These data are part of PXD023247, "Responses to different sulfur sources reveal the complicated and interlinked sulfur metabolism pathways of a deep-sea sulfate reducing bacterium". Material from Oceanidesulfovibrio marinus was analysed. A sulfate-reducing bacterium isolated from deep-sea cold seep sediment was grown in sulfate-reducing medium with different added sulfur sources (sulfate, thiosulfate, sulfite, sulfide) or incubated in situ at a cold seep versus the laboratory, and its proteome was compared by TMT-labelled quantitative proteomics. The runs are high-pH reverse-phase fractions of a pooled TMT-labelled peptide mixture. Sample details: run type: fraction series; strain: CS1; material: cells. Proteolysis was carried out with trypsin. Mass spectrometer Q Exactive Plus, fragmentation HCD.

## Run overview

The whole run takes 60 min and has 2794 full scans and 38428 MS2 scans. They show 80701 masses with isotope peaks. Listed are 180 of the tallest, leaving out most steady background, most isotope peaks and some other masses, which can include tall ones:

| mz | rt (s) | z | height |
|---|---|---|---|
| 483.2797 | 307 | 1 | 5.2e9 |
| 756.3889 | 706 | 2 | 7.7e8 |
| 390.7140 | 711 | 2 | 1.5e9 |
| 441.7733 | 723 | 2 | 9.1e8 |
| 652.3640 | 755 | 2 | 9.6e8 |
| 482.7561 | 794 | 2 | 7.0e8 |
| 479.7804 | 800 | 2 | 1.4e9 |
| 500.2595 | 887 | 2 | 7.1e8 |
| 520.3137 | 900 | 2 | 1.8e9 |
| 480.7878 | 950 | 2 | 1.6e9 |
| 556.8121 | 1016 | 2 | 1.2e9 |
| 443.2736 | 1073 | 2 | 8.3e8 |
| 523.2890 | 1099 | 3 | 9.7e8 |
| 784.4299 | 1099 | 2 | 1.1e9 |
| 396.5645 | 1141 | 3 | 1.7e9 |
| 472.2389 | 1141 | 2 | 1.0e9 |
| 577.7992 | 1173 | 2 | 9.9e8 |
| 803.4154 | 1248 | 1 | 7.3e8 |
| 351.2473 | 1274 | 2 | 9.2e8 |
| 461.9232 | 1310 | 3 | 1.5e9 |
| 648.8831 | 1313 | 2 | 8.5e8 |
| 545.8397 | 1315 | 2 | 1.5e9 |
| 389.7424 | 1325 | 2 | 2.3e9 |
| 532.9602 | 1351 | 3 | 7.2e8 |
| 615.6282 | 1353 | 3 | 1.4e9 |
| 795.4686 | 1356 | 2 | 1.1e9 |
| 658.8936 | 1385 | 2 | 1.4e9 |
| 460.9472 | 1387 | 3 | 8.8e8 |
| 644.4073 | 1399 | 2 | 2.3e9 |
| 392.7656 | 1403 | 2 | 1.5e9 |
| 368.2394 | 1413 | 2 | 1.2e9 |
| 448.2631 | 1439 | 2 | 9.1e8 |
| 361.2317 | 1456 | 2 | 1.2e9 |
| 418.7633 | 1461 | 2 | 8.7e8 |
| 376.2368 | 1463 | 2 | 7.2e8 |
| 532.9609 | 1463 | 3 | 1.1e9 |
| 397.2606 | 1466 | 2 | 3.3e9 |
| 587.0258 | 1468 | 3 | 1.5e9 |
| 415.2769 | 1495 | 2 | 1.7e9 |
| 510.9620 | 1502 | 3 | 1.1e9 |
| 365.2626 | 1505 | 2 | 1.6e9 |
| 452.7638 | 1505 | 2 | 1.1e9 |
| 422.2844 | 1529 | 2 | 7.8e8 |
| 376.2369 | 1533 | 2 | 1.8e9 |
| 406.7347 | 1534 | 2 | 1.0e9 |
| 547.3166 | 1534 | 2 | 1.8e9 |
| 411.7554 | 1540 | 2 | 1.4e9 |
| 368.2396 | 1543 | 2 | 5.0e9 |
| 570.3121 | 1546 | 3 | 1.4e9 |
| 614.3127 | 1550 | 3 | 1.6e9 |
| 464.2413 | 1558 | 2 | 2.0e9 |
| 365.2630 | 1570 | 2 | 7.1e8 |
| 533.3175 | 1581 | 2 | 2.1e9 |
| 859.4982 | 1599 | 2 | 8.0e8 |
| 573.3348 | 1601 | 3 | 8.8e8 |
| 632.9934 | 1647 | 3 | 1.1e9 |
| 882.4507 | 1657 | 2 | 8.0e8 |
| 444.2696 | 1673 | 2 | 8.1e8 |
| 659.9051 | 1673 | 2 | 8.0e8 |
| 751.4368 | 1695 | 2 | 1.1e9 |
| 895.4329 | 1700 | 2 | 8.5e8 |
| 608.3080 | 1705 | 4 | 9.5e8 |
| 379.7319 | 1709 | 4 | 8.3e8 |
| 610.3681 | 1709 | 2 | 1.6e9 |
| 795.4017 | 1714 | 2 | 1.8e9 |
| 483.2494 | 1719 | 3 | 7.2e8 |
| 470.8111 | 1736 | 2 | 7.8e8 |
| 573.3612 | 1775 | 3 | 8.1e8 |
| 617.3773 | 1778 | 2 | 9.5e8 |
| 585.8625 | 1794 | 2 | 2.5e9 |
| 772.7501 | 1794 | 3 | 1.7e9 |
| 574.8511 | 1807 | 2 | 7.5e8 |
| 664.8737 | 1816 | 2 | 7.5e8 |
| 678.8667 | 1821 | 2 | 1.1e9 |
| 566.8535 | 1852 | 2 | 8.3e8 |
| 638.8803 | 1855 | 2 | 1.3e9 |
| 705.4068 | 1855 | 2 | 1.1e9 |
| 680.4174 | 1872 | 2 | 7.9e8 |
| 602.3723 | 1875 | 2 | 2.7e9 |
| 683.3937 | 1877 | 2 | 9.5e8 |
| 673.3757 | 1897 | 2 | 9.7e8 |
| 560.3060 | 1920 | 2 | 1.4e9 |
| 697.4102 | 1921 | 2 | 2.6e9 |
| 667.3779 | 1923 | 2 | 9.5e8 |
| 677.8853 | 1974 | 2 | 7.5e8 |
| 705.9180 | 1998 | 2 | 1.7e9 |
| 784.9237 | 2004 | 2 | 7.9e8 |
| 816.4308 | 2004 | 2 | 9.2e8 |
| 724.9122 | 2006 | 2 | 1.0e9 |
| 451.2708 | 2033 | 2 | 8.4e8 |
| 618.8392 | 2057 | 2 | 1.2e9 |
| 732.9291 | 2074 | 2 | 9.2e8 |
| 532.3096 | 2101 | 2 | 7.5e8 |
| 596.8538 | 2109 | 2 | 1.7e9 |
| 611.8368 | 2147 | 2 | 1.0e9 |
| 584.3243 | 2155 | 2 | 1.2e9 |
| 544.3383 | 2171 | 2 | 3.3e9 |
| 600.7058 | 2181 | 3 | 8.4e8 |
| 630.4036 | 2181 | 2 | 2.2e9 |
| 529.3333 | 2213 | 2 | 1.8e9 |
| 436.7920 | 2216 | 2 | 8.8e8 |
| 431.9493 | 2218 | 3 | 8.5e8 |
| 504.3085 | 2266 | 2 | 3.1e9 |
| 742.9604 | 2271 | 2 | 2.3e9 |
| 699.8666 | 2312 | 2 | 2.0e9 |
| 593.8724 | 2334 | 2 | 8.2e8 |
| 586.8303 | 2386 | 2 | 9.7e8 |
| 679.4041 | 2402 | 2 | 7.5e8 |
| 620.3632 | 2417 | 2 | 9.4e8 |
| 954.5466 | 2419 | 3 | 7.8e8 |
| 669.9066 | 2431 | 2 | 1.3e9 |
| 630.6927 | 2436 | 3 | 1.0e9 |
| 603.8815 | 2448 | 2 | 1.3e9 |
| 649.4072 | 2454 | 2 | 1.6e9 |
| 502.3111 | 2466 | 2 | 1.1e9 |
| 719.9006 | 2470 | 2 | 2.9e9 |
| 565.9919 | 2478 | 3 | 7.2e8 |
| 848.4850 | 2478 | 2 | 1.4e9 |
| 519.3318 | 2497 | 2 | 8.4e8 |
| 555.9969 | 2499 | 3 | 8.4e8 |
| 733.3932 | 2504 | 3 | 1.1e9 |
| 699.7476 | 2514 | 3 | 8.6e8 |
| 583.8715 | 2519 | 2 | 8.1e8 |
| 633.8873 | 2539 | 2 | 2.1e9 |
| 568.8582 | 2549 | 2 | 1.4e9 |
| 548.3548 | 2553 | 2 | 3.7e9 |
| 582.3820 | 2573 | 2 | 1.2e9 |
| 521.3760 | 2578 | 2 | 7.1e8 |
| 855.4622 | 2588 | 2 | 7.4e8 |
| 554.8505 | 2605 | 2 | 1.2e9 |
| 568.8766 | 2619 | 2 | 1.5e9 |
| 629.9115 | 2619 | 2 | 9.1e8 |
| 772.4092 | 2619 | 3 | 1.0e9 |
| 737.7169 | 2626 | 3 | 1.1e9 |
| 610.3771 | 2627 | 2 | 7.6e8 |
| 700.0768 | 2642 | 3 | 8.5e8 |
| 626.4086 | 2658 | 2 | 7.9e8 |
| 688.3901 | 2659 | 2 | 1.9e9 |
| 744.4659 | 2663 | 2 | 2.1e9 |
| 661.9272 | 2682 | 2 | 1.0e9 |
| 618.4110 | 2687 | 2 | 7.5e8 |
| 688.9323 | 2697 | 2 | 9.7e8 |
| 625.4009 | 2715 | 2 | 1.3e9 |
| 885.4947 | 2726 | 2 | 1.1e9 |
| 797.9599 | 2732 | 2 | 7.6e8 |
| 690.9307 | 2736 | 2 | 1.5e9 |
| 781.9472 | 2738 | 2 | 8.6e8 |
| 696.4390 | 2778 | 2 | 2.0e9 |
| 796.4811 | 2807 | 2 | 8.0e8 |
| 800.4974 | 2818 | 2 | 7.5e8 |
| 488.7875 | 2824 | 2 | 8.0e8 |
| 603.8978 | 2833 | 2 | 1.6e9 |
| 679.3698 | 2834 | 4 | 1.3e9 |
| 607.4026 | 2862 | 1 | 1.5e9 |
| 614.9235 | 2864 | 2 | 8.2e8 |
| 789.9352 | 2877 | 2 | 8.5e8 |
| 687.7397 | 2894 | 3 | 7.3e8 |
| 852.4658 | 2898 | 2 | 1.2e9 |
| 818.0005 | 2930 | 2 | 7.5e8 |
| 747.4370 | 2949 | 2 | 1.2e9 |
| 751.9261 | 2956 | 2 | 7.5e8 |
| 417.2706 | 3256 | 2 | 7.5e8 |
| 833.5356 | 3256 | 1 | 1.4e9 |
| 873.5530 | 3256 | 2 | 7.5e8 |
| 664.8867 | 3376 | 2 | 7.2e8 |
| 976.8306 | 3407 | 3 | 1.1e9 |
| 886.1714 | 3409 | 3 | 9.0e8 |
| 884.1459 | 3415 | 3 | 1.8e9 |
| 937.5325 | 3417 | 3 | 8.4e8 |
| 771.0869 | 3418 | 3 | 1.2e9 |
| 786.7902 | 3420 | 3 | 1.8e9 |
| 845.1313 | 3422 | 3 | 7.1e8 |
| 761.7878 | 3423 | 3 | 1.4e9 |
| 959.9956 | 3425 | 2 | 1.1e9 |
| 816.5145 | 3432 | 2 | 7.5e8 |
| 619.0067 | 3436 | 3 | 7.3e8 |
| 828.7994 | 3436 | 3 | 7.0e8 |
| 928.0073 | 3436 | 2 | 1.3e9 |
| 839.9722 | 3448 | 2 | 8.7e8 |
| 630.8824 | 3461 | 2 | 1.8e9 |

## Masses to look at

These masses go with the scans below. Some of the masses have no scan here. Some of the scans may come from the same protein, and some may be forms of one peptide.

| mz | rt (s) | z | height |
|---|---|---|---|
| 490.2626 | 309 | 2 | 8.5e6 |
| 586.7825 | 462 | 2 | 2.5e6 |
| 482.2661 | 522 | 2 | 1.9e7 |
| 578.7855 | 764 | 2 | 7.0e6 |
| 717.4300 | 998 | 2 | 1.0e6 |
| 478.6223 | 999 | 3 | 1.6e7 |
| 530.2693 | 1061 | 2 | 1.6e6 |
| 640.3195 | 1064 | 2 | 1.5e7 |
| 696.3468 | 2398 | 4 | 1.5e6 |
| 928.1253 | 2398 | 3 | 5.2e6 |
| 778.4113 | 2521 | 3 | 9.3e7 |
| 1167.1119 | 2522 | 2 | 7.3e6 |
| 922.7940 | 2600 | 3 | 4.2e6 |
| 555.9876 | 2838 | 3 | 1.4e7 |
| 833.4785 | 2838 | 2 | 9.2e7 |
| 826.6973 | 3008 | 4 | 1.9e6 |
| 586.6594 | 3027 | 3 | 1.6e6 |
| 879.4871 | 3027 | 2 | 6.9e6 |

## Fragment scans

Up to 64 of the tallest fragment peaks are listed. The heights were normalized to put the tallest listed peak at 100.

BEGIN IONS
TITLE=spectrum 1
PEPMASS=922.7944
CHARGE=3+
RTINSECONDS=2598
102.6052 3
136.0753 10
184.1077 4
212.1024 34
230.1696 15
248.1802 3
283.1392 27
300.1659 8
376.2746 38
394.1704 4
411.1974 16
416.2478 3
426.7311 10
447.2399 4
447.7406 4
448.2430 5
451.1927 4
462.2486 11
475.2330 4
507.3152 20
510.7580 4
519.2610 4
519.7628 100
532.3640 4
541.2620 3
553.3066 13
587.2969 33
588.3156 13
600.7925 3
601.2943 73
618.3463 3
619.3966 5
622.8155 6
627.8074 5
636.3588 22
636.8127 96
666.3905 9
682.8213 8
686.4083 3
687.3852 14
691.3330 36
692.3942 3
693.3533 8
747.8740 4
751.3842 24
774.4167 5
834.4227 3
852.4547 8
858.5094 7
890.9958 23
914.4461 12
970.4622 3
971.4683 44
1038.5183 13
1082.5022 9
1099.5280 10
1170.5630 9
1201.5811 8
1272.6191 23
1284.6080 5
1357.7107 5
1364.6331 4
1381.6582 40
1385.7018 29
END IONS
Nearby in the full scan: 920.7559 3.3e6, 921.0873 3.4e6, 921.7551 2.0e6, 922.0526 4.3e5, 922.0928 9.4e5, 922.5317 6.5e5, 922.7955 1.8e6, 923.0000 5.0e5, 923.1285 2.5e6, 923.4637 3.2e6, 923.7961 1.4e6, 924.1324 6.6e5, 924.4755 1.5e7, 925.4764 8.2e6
Leading candidate: [TMT6plex]-WHLGEADYALPNAQGYDEMK[TMT6plex]
Estimated confidence: 99%
Alternative assignments: none
Source protein: Arylsulfatase (E8L03_07205, A0ABX6NNJ0)
Matched peaks: 376.2746 -> y1; 507.3152 -> y2; 636.3588 -> y3; 751.3842 -> y4; 914.4461 -> y5; 971.4683 -> y6; 1099.5280 -> y7; 1170.5630 -> y8; 1284.6080 -> y9; 1381.6582 -> y10; 691.3330 -> y10++; 747.8740 -> y11++; 416.2478 -> b1; 553.3066 -> b2; 666.3905 -> b3; 852.4547 -> b5; 426.7311 -> b5++; 462.2486 -> b6++; 1038.5183 -> b7; 519.7628 -> b7++; 1201.5811 -> b8; 601.2943 -> b8++; 1272.6191 -> b9; 636.8127 -> b9++; 1385.7018 -> b10; 693.3533 -> b10++; 834.4227 -> b13++; 618.3463 -> y3-H2O; 1082.5022 -> y7-NH3; 541.2620 -> y7-H2O++; 1364.6331 -> y10-NH3; 682.8213 -> y10-NH3++; 510.7580 -> b7-H2O++; 627.8074 -> b9-H2O++; 1357.7107 -> a10; 184.1077 -> int. PN-CO; 212.1024 -> int. PN; 283.1392 -> int. PNA; 411.1974 -> int. PNAQ; 136.0753 -> Y immonium; 230.1696 -> tag ion

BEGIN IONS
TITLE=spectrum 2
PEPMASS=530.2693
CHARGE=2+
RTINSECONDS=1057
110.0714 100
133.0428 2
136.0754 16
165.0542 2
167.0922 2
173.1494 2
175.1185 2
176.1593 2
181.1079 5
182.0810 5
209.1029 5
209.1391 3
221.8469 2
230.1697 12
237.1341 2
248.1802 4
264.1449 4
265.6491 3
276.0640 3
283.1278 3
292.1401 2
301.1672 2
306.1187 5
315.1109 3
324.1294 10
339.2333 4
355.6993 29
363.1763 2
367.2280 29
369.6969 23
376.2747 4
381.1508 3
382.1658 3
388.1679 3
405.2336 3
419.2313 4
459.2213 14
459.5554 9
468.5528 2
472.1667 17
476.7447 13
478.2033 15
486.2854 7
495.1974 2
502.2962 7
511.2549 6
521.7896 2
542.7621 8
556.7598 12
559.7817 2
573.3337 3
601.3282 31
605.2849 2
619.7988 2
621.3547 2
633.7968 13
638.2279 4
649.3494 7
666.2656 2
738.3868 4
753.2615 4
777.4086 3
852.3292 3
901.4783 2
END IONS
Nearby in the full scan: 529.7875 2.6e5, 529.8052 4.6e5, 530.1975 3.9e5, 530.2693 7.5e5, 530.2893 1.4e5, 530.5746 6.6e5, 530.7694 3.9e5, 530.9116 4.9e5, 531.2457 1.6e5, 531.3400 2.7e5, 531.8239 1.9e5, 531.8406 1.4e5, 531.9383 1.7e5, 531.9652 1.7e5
Leading candidate: [TMT6plex]-QAGYQTY
Estimated confidence: 50%
Alternative assignments: none
Source protein: Arylsulfatase (E8L03_07205, A0ABX6NNJ0), if the peptide is right
Matched peaks: 182.0810 -> y1; 283.1278 -> y2; 486.2854 -> b3; 649.3494 -> b4; 777.4086 -> b5; 621.3547 -> a4; 136.0754 -> Y immonium; 230.1697 -> tag ion

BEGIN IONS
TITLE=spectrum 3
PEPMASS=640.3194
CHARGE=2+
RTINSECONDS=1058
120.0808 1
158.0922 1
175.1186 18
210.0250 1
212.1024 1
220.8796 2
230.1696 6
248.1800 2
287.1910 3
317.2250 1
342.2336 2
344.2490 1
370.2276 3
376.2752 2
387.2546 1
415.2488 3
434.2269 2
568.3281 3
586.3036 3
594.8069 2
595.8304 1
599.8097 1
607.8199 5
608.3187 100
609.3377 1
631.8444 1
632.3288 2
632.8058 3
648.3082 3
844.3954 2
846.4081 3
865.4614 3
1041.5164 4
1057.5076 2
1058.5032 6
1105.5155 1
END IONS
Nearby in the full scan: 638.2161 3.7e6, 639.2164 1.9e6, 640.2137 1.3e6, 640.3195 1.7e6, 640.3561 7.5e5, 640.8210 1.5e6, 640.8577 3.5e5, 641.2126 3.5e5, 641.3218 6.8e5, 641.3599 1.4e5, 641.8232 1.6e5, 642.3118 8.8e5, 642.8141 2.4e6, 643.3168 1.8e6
Leading candidate: [TMT6plex]-GM[Oxidation]PTPNFDR
Estimated confidence: 99%
Alternative assignments: none
Source protein: Arylsulfatase (E8L03_07205, A0ABX6NNJ0)
Matched peaks: 175.1186 -> y1; 648.3082 -> y5; 846.4081 -> y7; 287.1910 -> b1; 434.2269 -> b2; 632.3288 -> b4; 1105.5155 -> b8; 158.0922 -> y1-NH3; 370.2276 -> b2-CH4SO; 568.3281 -> b4-CH4SO; 1041.5164 -> b8-CH4SO; 608.3187 -> parent-CH4SO++; 120.0808 -> F immonium; 230.1696 -> tag ion

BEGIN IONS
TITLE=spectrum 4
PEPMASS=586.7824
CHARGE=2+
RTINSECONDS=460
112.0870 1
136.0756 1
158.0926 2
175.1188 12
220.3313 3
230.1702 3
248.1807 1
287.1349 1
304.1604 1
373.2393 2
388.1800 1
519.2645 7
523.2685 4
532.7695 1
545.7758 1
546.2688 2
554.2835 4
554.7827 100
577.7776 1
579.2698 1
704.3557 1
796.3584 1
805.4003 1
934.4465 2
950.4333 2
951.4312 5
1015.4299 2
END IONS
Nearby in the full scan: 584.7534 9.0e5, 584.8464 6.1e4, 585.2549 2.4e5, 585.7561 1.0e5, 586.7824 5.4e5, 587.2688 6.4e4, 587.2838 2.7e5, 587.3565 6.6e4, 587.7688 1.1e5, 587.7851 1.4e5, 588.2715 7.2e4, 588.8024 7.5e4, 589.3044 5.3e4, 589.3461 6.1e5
Leading candidate: [TMT6plex]-M[Oxidation]NNYTER
Estimated confidence: 80%
Alternative assignments: none
Source protein: Arylsulfatase (E8L03_07205, A0ABX6NNJ0), if the peptide is right
Matched peaks: 175.1188 -> y1; 304.1604 -> y2; 796.3584 -> y6; 158.0926 -> y1-NH3; 287.1349 -> y2-NH3; 388.1800 -> y3-NH3; 704.3557 -> b4-CH4SO; 805.4003 -> b5-CH4SO; 934.4465 -> b6-CH4SO; 554.7827 -> parent-CH4SO++; 577.7776 -> parent-H2O++; 112.0870 -> R-NH3 immonium; 136.0756 -> Y immonium; 230.1702 -> tag ion

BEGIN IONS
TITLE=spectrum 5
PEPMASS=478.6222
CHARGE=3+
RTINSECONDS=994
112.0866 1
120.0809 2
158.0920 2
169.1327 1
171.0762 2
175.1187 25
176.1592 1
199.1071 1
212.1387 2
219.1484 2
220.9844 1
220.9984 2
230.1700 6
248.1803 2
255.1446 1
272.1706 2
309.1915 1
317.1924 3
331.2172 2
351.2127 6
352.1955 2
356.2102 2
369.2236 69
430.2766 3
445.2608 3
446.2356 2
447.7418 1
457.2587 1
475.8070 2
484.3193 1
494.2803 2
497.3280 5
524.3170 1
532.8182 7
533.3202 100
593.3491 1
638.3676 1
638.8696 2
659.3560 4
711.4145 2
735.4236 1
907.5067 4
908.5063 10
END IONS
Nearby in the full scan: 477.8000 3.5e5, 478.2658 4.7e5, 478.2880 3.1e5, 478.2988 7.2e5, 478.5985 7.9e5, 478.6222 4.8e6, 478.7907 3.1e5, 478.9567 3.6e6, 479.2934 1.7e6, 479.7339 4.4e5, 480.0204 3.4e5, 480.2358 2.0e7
Leading candidate: [TMT6plex]-TYVK[TMT6plex]DPPR
Estimated confidence: 98%
Alternative assignments: none
Source protein: Arylsulfatase (E8L03_07205, A0ABX6NNJ0)
Matched peaks: 175.1187 -> y1; 272.1706 -> y2; 369.2236 -> y3; 331.2172 -> b1; 494.2803 -> b2; 593.3491 -> b3; 475.8070 -> b4++; 533.3202 -> b5++; 158.0920 -> y1-NH3; 255.1446 -> y2-NH3; 351.2127 -> y3-H2O; 352.1955 -> y3-NH3; 524.3170 -> b5-H2O++; 735.4236 -> int. YVK[TMT6plex]D; 112.0866 -> R-NH3 immonium; 230.1700 -> tag ion

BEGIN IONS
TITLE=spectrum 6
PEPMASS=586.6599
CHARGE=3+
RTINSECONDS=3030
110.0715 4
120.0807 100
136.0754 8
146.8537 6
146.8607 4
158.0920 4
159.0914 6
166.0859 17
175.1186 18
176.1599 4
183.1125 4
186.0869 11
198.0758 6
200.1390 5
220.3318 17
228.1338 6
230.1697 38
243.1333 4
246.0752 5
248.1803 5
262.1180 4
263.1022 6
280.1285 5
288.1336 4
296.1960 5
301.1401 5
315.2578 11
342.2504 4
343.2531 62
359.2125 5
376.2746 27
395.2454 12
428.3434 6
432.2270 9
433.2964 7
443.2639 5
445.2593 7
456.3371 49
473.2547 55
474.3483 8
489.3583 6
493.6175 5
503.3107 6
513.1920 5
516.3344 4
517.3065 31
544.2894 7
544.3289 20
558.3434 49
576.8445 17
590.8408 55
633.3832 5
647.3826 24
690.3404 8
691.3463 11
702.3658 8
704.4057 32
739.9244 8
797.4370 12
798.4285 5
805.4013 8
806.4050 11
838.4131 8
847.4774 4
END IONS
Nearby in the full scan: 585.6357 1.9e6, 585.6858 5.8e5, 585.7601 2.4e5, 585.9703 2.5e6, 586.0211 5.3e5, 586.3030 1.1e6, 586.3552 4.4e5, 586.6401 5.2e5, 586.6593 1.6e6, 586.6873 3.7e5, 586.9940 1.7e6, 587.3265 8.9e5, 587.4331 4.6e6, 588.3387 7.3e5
Leading candidate: [TMT6plex]-SDK[TMT6plex]PFFINANF
Estimated confidence: 99%
Alternative assignments: none
Source protein: Arylsulfatase (E8L03_07205, A0ABX6NNJ0)
Matched peaks: 166.0859 -> y1; 280.1285 -> y2; 432.2270 -> b2; 395.2454 -> b3++; 517.3065 -> b5++; 590.8408 -> b6++; 647.3826 -> b7++; 704.4057 -> b8++; 739.9244 -> b9++; 262.1180 -> y2-H2O; 263.1022 -> y2-NH3; 120.0807 -> F immonium; 230.1697 -> tag ion

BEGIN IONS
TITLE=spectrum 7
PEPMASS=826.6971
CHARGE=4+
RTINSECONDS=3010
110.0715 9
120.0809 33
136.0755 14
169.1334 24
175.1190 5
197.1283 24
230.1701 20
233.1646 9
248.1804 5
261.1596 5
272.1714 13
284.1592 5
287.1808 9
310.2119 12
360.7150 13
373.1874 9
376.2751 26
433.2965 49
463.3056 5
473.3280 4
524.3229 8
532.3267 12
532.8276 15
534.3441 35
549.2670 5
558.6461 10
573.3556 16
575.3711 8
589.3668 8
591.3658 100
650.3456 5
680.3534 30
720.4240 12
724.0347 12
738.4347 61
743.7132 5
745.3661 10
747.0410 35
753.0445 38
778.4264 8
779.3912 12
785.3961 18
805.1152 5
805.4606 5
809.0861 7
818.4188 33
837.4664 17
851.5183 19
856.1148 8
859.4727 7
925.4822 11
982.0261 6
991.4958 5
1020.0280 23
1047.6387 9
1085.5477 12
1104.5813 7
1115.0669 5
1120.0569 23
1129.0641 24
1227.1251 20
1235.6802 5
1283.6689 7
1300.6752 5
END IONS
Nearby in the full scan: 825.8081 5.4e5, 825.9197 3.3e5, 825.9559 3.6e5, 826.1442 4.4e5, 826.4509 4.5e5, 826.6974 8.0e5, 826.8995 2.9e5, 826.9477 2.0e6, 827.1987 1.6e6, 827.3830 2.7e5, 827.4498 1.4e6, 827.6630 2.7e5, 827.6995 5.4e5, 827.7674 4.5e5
Leading candidate: [TMT6plex]-DREDK[TMT6plex]PIVFDSYDMSPVLFGTGK[TMT6plex]
Estimated confidence: 99%
Alternative assignments: none
Source protein: Arylsulfatase (E8L03_07205, A0ABX6NNJ0)
Matched peaks: 376.2751 -> y1; 433.2965 -> y2; 534.3441 -> y3; 591.3658 -> y4; 738.4347 -> y5; 851.5183 -> y6; 1047.6387 -> y8; 524.3229 -> y8++; 745.3661 -> b4; 373.1874 -> b4++; 837.4664 -> b10++; 558.6461 -> b10+++; 1020.0280 -> b13++; 680.3534 -> b13+++; 1085.5477 -> b14++; 724.0347 -> b14+++; 1129.0641 -> b15++; 753.0445 -> b15+++; 785.3961 -> b16+++; 1227.1251 -> b17++; 818.4188 -> b17+++; 1283.6689 -> b18++; 856.1148 -> b18+++; 573.3556 -> y4-H2O; 287.1808 -> y4-H2O++; 720.4240 -> y5-H2O; 360.7150 -> y5-H2O++; 1120.0569 -> b15-H2O++; 169.1334 -> int. PV-CO; 197.1283 -> int. PV; 233.1646 -> int. LF-CO; 261.1596 -> int. LF; 284.1592 -> int. SPV; 310.2119 -> int. PIV; 120.0809 -> F immonium; 136.0755 -> Y immonium; 230.1701 -> tag ion

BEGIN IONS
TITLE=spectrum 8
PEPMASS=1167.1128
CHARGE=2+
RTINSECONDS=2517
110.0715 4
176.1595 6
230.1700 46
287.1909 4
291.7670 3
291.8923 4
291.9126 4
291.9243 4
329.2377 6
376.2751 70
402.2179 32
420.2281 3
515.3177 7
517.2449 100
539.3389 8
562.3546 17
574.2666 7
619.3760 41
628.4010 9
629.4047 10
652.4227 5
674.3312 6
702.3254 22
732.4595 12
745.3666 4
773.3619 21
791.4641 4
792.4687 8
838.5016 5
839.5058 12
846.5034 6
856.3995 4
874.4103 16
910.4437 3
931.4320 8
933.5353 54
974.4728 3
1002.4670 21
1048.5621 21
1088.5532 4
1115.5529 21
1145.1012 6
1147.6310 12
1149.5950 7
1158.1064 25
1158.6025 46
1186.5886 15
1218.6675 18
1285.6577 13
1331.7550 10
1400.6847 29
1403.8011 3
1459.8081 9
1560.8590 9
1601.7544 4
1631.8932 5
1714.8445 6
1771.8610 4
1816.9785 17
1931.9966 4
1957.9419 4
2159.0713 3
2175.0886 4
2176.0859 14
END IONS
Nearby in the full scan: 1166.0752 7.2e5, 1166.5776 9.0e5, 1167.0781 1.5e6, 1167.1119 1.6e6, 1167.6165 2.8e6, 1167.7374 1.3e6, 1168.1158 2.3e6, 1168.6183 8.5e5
Leading candidate: [TMT6plex]-GDDGQATGALAVDSNLGWK[TMT6plex]
Estimated confidence: 99%
Alternative assignments: none
Source protein: Arylsulfatase (E8L03_07205, A0ABX6NNJ0)
Matched peaks: 376.2751 -> y1; 562.3546 -> y2; 619.3760 -> y3; 732.4595 -> y4; 846.5034 -> y5; 933.5353 -> y6; 1048.5621 -> y7; 1147.6310 -> y8; 1218.6675 -> y9; 1331.7550 -> y10; 1459.8081 -> y12; 1560.8590 -> y13; 1631.8932 -> y14; 1816.9785 -> y16; 1931.9966 -> y17; 287.1909 -> b1; 402.2179 -> b2; 517.2449 -> b3; 574.2666 -> b4; 702.3254 -> b5; 773.3619 -> b6; 874.4103 -> b7; 931.4320 -> b8; 1002.4670 -> b9; 1115.5529 -> b10; 1186.5886 -> b11; 1285.6577 -> b12; 1400.6847 -> b13; 1601.7544 -> b15; 1714.8445 -> b16; 1771.8610 -> b17; 1957.9419 -> b18; 856.3995 -> b7-H2O; 674.3312 -> a5; 745.3666 -> a6; 974.4728 -> a9; 1158.1064 -> parent-H2O++; 1158.6025 -> parent-NH3++; 230.1700 -> tag ion

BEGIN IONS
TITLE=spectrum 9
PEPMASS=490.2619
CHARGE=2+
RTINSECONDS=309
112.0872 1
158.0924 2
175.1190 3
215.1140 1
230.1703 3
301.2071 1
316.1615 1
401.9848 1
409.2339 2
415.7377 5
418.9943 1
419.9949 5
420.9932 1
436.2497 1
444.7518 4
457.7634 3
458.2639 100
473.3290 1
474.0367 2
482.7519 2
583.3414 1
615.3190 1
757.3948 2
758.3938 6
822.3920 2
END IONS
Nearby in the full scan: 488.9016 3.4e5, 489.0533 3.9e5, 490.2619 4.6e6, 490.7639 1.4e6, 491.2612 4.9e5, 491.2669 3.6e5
Leading candidate: [TMT6plex]-AAM[Oxidation]QTGR
Estimated confidence: 90%
Alternative assignments: none
Source protein: Arylsulfatase (E8L03_07205, A0ABX6NNJ0)
Matched peaks: 175.1190 -> y1; 301.2071 -> b1; 158.0924 -> y1-NH3; 215.1140 -> y2-NH3; 316.1615 -> y3-NH3; 615.3190 -> y6-CH4SO; 583.3414 -> b4-CH4SO; 458.2639 -> parent-CH4SO++; 112.0872 -> R-NH3 immonium; 230.1703 -> tag ion

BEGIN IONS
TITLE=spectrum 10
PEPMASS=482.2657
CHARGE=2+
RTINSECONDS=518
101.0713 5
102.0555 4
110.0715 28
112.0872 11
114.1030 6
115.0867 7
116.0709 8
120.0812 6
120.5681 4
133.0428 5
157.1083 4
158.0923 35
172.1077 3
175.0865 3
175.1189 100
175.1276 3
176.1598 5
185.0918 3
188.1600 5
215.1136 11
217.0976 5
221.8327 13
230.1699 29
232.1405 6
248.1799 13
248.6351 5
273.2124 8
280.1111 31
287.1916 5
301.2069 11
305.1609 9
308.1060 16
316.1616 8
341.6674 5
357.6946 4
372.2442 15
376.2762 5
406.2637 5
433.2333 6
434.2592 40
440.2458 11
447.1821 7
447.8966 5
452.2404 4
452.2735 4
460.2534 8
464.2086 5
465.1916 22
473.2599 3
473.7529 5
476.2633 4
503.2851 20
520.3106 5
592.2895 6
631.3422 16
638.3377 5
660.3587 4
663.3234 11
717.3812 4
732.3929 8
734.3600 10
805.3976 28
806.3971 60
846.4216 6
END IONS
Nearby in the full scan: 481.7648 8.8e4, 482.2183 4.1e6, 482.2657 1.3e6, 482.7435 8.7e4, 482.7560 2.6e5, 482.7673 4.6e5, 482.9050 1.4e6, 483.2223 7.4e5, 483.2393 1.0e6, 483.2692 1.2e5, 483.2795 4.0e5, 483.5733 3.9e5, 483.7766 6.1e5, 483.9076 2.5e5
Leading candidate: [TMT6plex]-AAMQTGR
Estimated confidence: 99%
Alternative assignments: none
Source protein: Arylsulfatase (E8L03_07205, A0ABX6NNJ0)
Matched peaks: 175.1189 -> y1; 232.1405 -> y2; 592.2895 -> y5; 663.3234 -> y6; 301.2069 -> b1; 372.2442 -> b2; 503.2851 -> b3; 631.3422 -> b4; 732.3929 -> b5; 157.1083 -> y1-H2O; 158.0923 -> y1-NH3; 215.1136 -> y2-NH3; 316.1616 -> y3-NH3; 273.2124 -> a1; 473.2599 -> parent-H2O++; 473.7529 -> parent-NH3++; 101.0713 -> Q immonium; 112.0872 -> R-NH3 immonium; 230.1699 -> tag ion

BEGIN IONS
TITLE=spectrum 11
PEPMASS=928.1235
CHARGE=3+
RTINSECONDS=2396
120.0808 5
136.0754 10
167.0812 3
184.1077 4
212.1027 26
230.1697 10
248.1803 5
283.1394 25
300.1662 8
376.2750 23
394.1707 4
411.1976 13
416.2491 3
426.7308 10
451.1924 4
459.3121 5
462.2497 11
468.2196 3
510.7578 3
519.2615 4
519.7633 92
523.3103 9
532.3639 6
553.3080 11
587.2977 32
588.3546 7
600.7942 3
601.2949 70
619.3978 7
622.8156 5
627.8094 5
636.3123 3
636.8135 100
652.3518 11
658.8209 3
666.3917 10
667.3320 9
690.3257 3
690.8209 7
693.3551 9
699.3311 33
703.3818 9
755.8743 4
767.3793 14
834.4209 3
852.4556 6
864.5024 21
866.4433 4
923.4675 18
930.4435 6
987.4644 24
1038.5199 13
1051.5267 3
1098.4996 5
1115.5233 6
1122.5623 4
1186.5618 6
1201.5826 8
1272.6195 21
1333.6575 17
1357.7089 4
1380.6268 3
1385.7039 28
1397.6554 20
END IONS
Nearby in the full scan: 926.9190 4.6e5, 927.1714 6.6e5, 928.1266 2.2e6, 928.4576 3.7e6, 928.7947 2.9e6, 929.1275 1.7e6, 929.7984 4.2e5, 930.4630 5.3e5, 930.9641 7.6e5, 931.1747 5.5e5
Compared with scan 1, this peptide measures about 15.99 Da heavier. The peaks in common include that scan's b8, b8++, b9, b9++, b10, b10++, b13++ and y1. Shifted by that mass: scan 1's y2 to 523.3103, y3 to 652.3518, y4 to 767.3793, y5 to 930.4435, y6 to 987.4644.
Leading candidate: [TMT6plex]-WHLGEADYALPNAQGYDEM[Oxidation]K[TMT6plex]
Estimated confidence: 99%
Alternative assignments: none
Source protein: Arylsulfatase (E8L03_07205, A0ABX6NNJ0)
Matched peaks: 376.2750 -> y1; 523.3103 -> y2; 652.3518 -> y3; 767.3793 -> y4; 930.4435 -> y5; 987.4644 -> y6; 1115.5233 -> y7; 1186.5618 -> y8; 1397.6554 -> y10; 699.3311 -> y10++; 755.8743 -> y11++; 416.2491 -> b1; 553.3080 -> b2; 666.3917 -> b3; 852.4556 -> b5; 426.7308 -> b5++; 462.2497 -> b6++; 1038.5199 -> b7; 519.7633 -> b7++; 1201.5826 -> b8; 601.2949 -> b8++; 1272.6195 -> b9; 636.8135 -> b9++; 1385.7039 -> b10; 693.3551 -> b10++; 834.4209 -> b13++; 459.3121 -> y2-CH4SO; 588.3546 -> y3-CH4SO; 703.3818 -> y4-CH4SO; 866.4433 -> y5-CH4SO; 923.4675 -> y6-CH4SO; 1051.5267 -> y7-CH4SO; 1098.4996 -> y7-NH3; 1122.5623 -> y8-CH4SO; 1333.6575 -> y10-CH4SO; 1380.6268 -> y10-NH3; 667.3320 -> y10-CH4SO++; 690.3257 -> y10-H2O++; 690.8209 -> y10-NH3++; 510.7578 -> b7-H2O++; 627.8094 -> b9-H2O++; 1357.7089 -> a10; 184.1077 -> int. PN-CO; 212.1027 -> int. PN; 283.1394 -> int. PNA; 411.1976 -> int. PNAQ; 468.2196 -> int. PNAQG; 136.0754 -> Y immonium; 230.1697 -> tag ion

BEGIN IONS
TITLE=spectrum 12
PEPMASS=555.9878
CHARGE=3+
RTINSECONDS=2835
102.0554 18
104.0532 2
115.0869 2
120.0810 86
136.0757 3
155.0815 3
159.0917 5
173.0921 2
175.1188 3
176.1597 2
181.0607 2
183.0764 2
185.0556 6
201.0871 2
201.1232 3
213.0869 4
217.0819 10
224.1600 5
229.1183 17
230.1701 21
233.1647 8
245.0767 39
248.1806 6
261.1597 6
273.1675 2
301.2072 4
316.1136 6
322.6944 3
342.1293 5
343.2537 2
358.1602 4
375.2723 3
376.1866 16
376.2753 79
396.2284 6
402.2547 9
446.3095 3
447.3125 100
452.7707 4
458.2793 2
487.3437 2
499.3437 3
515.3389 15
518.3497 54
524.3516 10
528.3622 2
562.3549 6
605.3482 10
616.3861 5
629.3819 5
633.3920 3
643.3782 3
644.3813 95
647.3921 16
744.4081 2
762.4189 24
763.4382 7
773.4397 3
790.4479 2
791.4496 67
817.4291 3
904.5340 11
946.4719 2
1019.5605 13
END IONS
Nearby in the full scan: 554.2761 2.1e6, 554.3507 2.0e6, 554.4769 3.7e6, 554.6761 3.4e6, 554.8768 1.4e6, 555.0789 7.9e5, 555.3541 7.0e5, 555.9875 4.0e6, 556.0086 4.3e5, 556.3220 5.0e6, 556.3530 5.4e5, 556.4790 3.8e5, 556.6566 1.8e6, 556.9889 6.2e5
Leading candidate: [TMT6plex]-ATLEFLDEAAK[TMT6plex]
Estimated confidence: 99%
Alternative assignments: none
Source protein: Arylsulfatase (E8L03_07205, A0ABX6NNJ0)
Matched peaks: 376.2753 -> y1; 447.3125 -> y2; 224.1600 -> y2++; 518.3497 -> y3; 647.3921 -> y4; 762.4189 -> y5; 301.2072 -> b1; 402.2547 -> b2; 515.3389 -> b3; 644.3813 -> b4; 791.4496 -> b5; 904.5340 -> b6; 1019.5605 -> b7; 629.3819 -> y4-H2O; 744.4081 -> y5-H2O; 773.4397 -> b5-H2O; 487.3437 -> a3; 616.3861 -> a4; 173.0921 -> int. EA-CO; 183.0764 -> int. EA-H2O; 201.0871 -> int. EA; 201.1232 -> int. LD-CO; 217.0819 -> int. DE-CO; 229.1183 -> int. LD; 233.1647 -> int. FL-CO; 245.0767 -> int. DE; 261.1597 -> int. FL; 316.1136 -> int. DEA; 358.1602 -> int. LDE; 376.1866 -> int. FLD; 102.0554 -> E immonium; 120.0810 -> F immonium; 230.1701 -> tag ion

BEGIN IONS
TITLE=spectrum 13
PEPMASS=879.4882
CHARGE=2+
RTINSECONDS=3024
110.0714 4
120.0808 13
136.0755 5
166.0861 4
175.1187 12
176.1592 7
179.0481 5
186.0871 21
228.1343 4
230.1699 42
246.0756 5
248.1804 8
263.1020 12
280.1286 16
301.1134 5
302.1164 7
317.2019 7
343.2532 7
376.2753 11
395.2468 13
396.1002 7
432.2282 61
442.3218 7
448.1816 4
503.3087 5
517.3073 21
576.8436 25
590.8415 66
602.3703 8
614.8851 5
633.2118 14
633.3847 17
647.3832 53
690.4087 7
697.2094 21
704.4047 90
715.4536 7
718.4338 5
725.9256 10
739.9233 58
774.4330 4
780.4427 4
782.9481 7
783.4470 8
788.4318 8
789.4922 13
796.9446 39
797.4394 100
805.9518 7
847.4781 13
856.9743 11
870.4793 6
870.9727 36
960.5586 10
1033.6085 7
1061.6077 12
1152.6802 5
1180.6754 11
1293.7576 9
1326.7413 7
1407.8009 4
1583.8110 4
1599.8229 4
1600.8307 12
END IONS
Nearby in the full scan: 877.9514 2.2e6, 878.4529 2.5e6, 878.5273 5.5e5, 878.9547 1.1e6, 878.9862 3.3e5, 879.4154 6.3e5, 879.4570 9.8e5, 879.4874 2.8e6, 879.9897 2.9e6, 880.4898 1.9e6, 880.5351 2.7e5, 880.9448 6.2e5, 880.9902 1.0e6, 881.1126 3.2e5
The same neutral mass as scan 6, at another charge and at about the same time. The peaks in common include scan 6's b2, b5++, b6++, b7++, b8++, b9++, y1 and y2.
Leading candidate: [TMT6plex]-SDK[TMT6plex]PFFINANF
Estimated confidence: 99%
Alternative assignments: none
Source protein: Arylsulfatase (E8L03_07205, A0ABX6NNJ0)
Matched peaks: 166.0861 -> y1; 280.1286 -> y2; 1326.7413 -> y9; 317.2019 -> b1; 432.2282 -> b2; 789.4922 -> b3; 1033.6085 -> b5; 517.3073 -> b5++; 1180.6754 -> b6; 590.8415 -> b6++; 1293.7576 -> b7; 647.3832 -> b7++; 1407.8009 -> b8; 704.4047 -> b8++; 739.9233 -> b9++; 796.9446 -> b10++; 263.1020 -> y2-NH3; 448.1816 -> y4-NH3; 788.4318 -> b10-NH3++; 1152.6802 -> a6; 870.4793 -> parent-H2O++; 870.9727 -> parent-NH3++; 186.0871 -> int. NA; 228.1343 -> int. IN; 120.0808 -> F immonium; 230.1699 -> tag ion

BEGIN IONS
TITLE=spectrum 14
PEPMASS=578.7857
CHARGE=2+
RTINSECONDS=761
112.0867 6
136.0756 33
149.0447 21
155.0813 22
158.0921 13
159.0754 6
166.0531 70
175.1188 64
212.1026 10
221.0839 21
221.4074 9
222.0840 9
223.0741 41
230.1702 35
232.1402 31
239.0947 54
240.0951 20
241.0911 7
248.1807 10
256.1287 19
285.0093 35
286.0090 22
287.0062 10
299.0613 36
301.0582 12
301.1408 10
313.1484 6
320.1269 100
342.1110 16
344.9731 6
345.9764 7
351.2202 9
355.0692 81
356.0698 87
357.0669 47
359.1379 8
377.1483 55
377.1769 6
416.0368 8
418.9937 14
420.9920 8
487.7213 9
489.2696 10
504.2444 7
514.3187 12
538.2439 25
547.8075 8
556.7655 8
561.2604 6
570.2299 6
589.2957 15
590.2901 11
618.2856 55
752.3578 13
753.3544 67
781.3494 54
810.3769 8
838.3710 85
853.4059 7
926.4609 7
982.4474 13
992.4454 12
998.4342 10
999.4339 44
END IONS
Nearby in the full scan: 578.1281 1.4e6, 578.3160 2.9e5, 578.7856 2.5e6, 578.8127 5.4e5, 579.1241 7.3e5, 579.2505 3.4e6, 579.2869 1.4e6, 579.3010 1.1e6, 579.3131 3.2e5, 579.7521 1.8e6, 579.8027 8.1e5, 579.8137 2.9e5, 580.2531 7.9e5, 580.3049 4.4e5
Leading candidate: [TMT6plex]-MNNYTER
Estimated confidence: 40%
Alternative assignments: none
Source protein: Arylsulfatase (E8L03_07205, A0ABX6NNJ0), if the peptide is right
Matched peaks: 175.1188 -> y1; 589.2957 -> b3; 752.3578 -> b4; 853.4059 -> b5; 982.4474 -> b6; 158.0921 -> y1-NH3; 112.0867 -> R-NH3 immonium; 136.0756 -> Y immonium; 230.1702 -> tag ion

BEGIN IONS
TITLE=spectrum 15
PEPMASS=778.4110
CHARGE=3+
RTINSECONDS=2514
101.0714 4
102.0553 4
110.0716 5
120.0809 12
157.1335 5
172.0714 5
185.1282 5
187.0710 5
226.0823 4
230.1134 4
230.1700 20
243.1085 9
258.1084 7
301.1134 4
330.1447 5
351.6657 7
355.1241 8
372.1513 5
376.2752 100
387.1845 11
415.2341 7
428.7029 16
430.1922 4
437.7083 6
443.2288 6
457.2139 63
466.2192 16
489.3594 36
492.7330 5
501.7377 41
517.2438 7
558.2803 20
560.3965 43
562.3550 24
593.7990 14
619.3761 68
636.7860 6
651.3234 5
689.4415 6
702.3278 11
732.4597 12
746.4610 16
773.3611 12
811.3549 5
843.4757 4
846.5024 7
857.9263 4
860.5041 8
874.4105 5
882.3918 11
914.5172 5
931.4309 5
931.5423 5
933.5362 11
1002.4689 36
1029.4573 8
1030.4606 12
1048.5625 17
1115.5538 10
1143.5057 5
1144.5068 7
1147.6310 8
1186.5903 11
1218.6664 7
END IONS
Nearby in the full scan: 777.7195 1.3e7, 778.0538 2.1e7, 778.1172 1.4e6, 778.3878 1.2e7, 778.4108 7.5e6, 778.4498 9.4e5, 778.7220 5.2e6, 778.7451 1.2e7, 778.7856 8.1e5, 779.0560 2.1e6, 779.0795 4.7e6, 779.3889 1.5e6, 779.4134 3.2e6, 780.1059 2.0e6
The same neutral mass as scan 8, at another charge and at about the same time. Shared peaks include scan 8's y2, y3, y4, y5, y6, y7, y8 and y9.
Leading candidate: [TMT6plex]-GDDGQATGALAVDSNLGWK[TMT6plex]
Estimated confidence: 99%
Alternative assignments: none
Source protein: Arylsulfatase (E8L03_07205, A0ABX6NNJ0)
Matched peaks: 376.2752 -> y1; 562.3550 -> y2; 619.3761 -> y3; 732.4597 -> y4; 846.5024 -> y5; 933.5362 -> y6; 1048.5625 -> y7; 1147.6310 -> y8; 1218.6664 -> y9; 517.2438 -> b3; 702.3278 -> b5; 773.3611 -> b6; 874.4105 -> b7; 931.4309 -> b8; 1002.4689 -> b9; 1115.5538 -> b10; 1186.5903 -> b11; 157.1335 -> int. AL-CO; 185.1282 -> int. AL; 230.1134 -> int. ATG; 301.1134 -> int. DGQ; 372.1513 -> int. DGQA; 430.1922 -> int. DSNL; 101.0714 -> Q immonium; 230.1700 -> tag ion

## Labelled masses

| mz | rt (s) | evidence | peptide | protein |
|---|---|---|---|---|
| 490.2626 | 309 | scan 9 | [TMT6plex]-AAM[Oxidation]QTGR | Arylsulfatase (A0ABX6NNJ0) |
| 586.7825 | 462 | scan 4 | [TMT6plex]-M[Oxidation]NNYTER (uncertain) | Arylsulfatase (A0ABX6NNJ0), if the peptide is right |
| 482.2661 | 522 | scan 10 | [TMT6plex]-AAMQTGR | Arylsulfatase (A0ABX6NNJ0) |
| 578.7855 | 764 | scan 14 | [TMT6plex]-MNNYTER (only a guess) | Arylsulfatase (A0ABX6NNJ0), if the peptide is right |
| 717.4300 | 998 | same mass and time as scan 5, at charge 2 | [TMT6plex]-TYVK[TMT6plex]DPPR | Arylsulfatase (A0ABX6NNJ0) |
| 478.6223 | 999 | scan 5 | [TMT6plex]-TYVK[TMT6plex]DPPR | Arylsulfatase (A0ABX6NNJ0) |
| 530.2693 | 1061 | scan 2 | [TMT6plex]-QAGYQTY (uncertain) | Arylsulfatase (A0ABX6NNJ0), if the peptide is right |
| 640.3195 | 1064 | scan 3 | [TMT6plex]-GM[Oxidation]PTPNFDR | Arylsulfatase (A0ABX6NNJ0) |
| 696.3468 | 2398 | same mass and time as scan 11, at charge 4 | [TMT6plex]-WHLGEADYALPNAQGYDEM[Oxidation]K[TMT6plex] | Arylsulfatase (A0ABX6NNJ0) |
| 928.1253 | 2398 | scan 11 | [TMT6plex]-WHLGEADYALPNAQGYDEM[Oxidation]K[TMT6plex] | Arylsulfatase (A0ABX6NNJ0) |
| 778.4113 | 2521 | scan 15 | [TMT6plex]-GDDGQATGALAVDSNLGWK[TMT6plex] | Arylsulfatase (A0ABX6NNJ0) |
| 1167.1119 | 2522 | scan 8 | [TMT6plex]-GDDGQATGALAVDSNLGWK[TMT6plex] | Arylsulfatase (A0ABX6NNJ0) |
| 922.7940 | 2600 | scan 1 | [TMT6plex]-WHLGEADYALPNAQGYDEMK[TMT6plex] | Arylsulfatase (A0ABX6NNJ0) |
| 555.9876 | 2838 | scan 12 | [TMT6plex]-ATLEFLDEAAK[TMT6plex] | Arylsulfatase (A0ABX6NNJ0) |
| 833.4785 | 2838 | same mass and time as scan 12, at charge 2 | [TMT6plex]-ATLEFLDEAAK[TMT6plex] | Arylsulfatase (A0ABX6NNJ0) |
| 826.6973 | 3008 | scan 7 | [TMT6plex]-DREDK[TMT6plex]PIVFDSYDMSPVLFGTGK[TMT6plex] | Arylsulfatase (A0ABX6NNJ0) |
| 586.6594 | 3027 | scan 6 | [TMT6plex]-SDK[TMT6plex]PFFINANF | Arylsulfatase (A0ABX6NNJ0) |
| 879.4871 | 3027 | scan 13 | [TMT6plex]-SDK[TMT6plex]PFFINANF | Arylsulfatase (A0ABX6NNJ0) |

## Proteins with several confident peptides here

- Scans 1, 3, 5, 6, 7, 8, 9, 10, 11, 12, 13 and 15: 8 peptides of Arylsulfatase (E8L03_07205, A0ABX6NNJ0). These scans cover residues 53-61, 83-89, 132-151, 227-248, 376-398, 430-448 and 498-505 of its 544 residues. Scans 2, 4 and 14 may belong here too.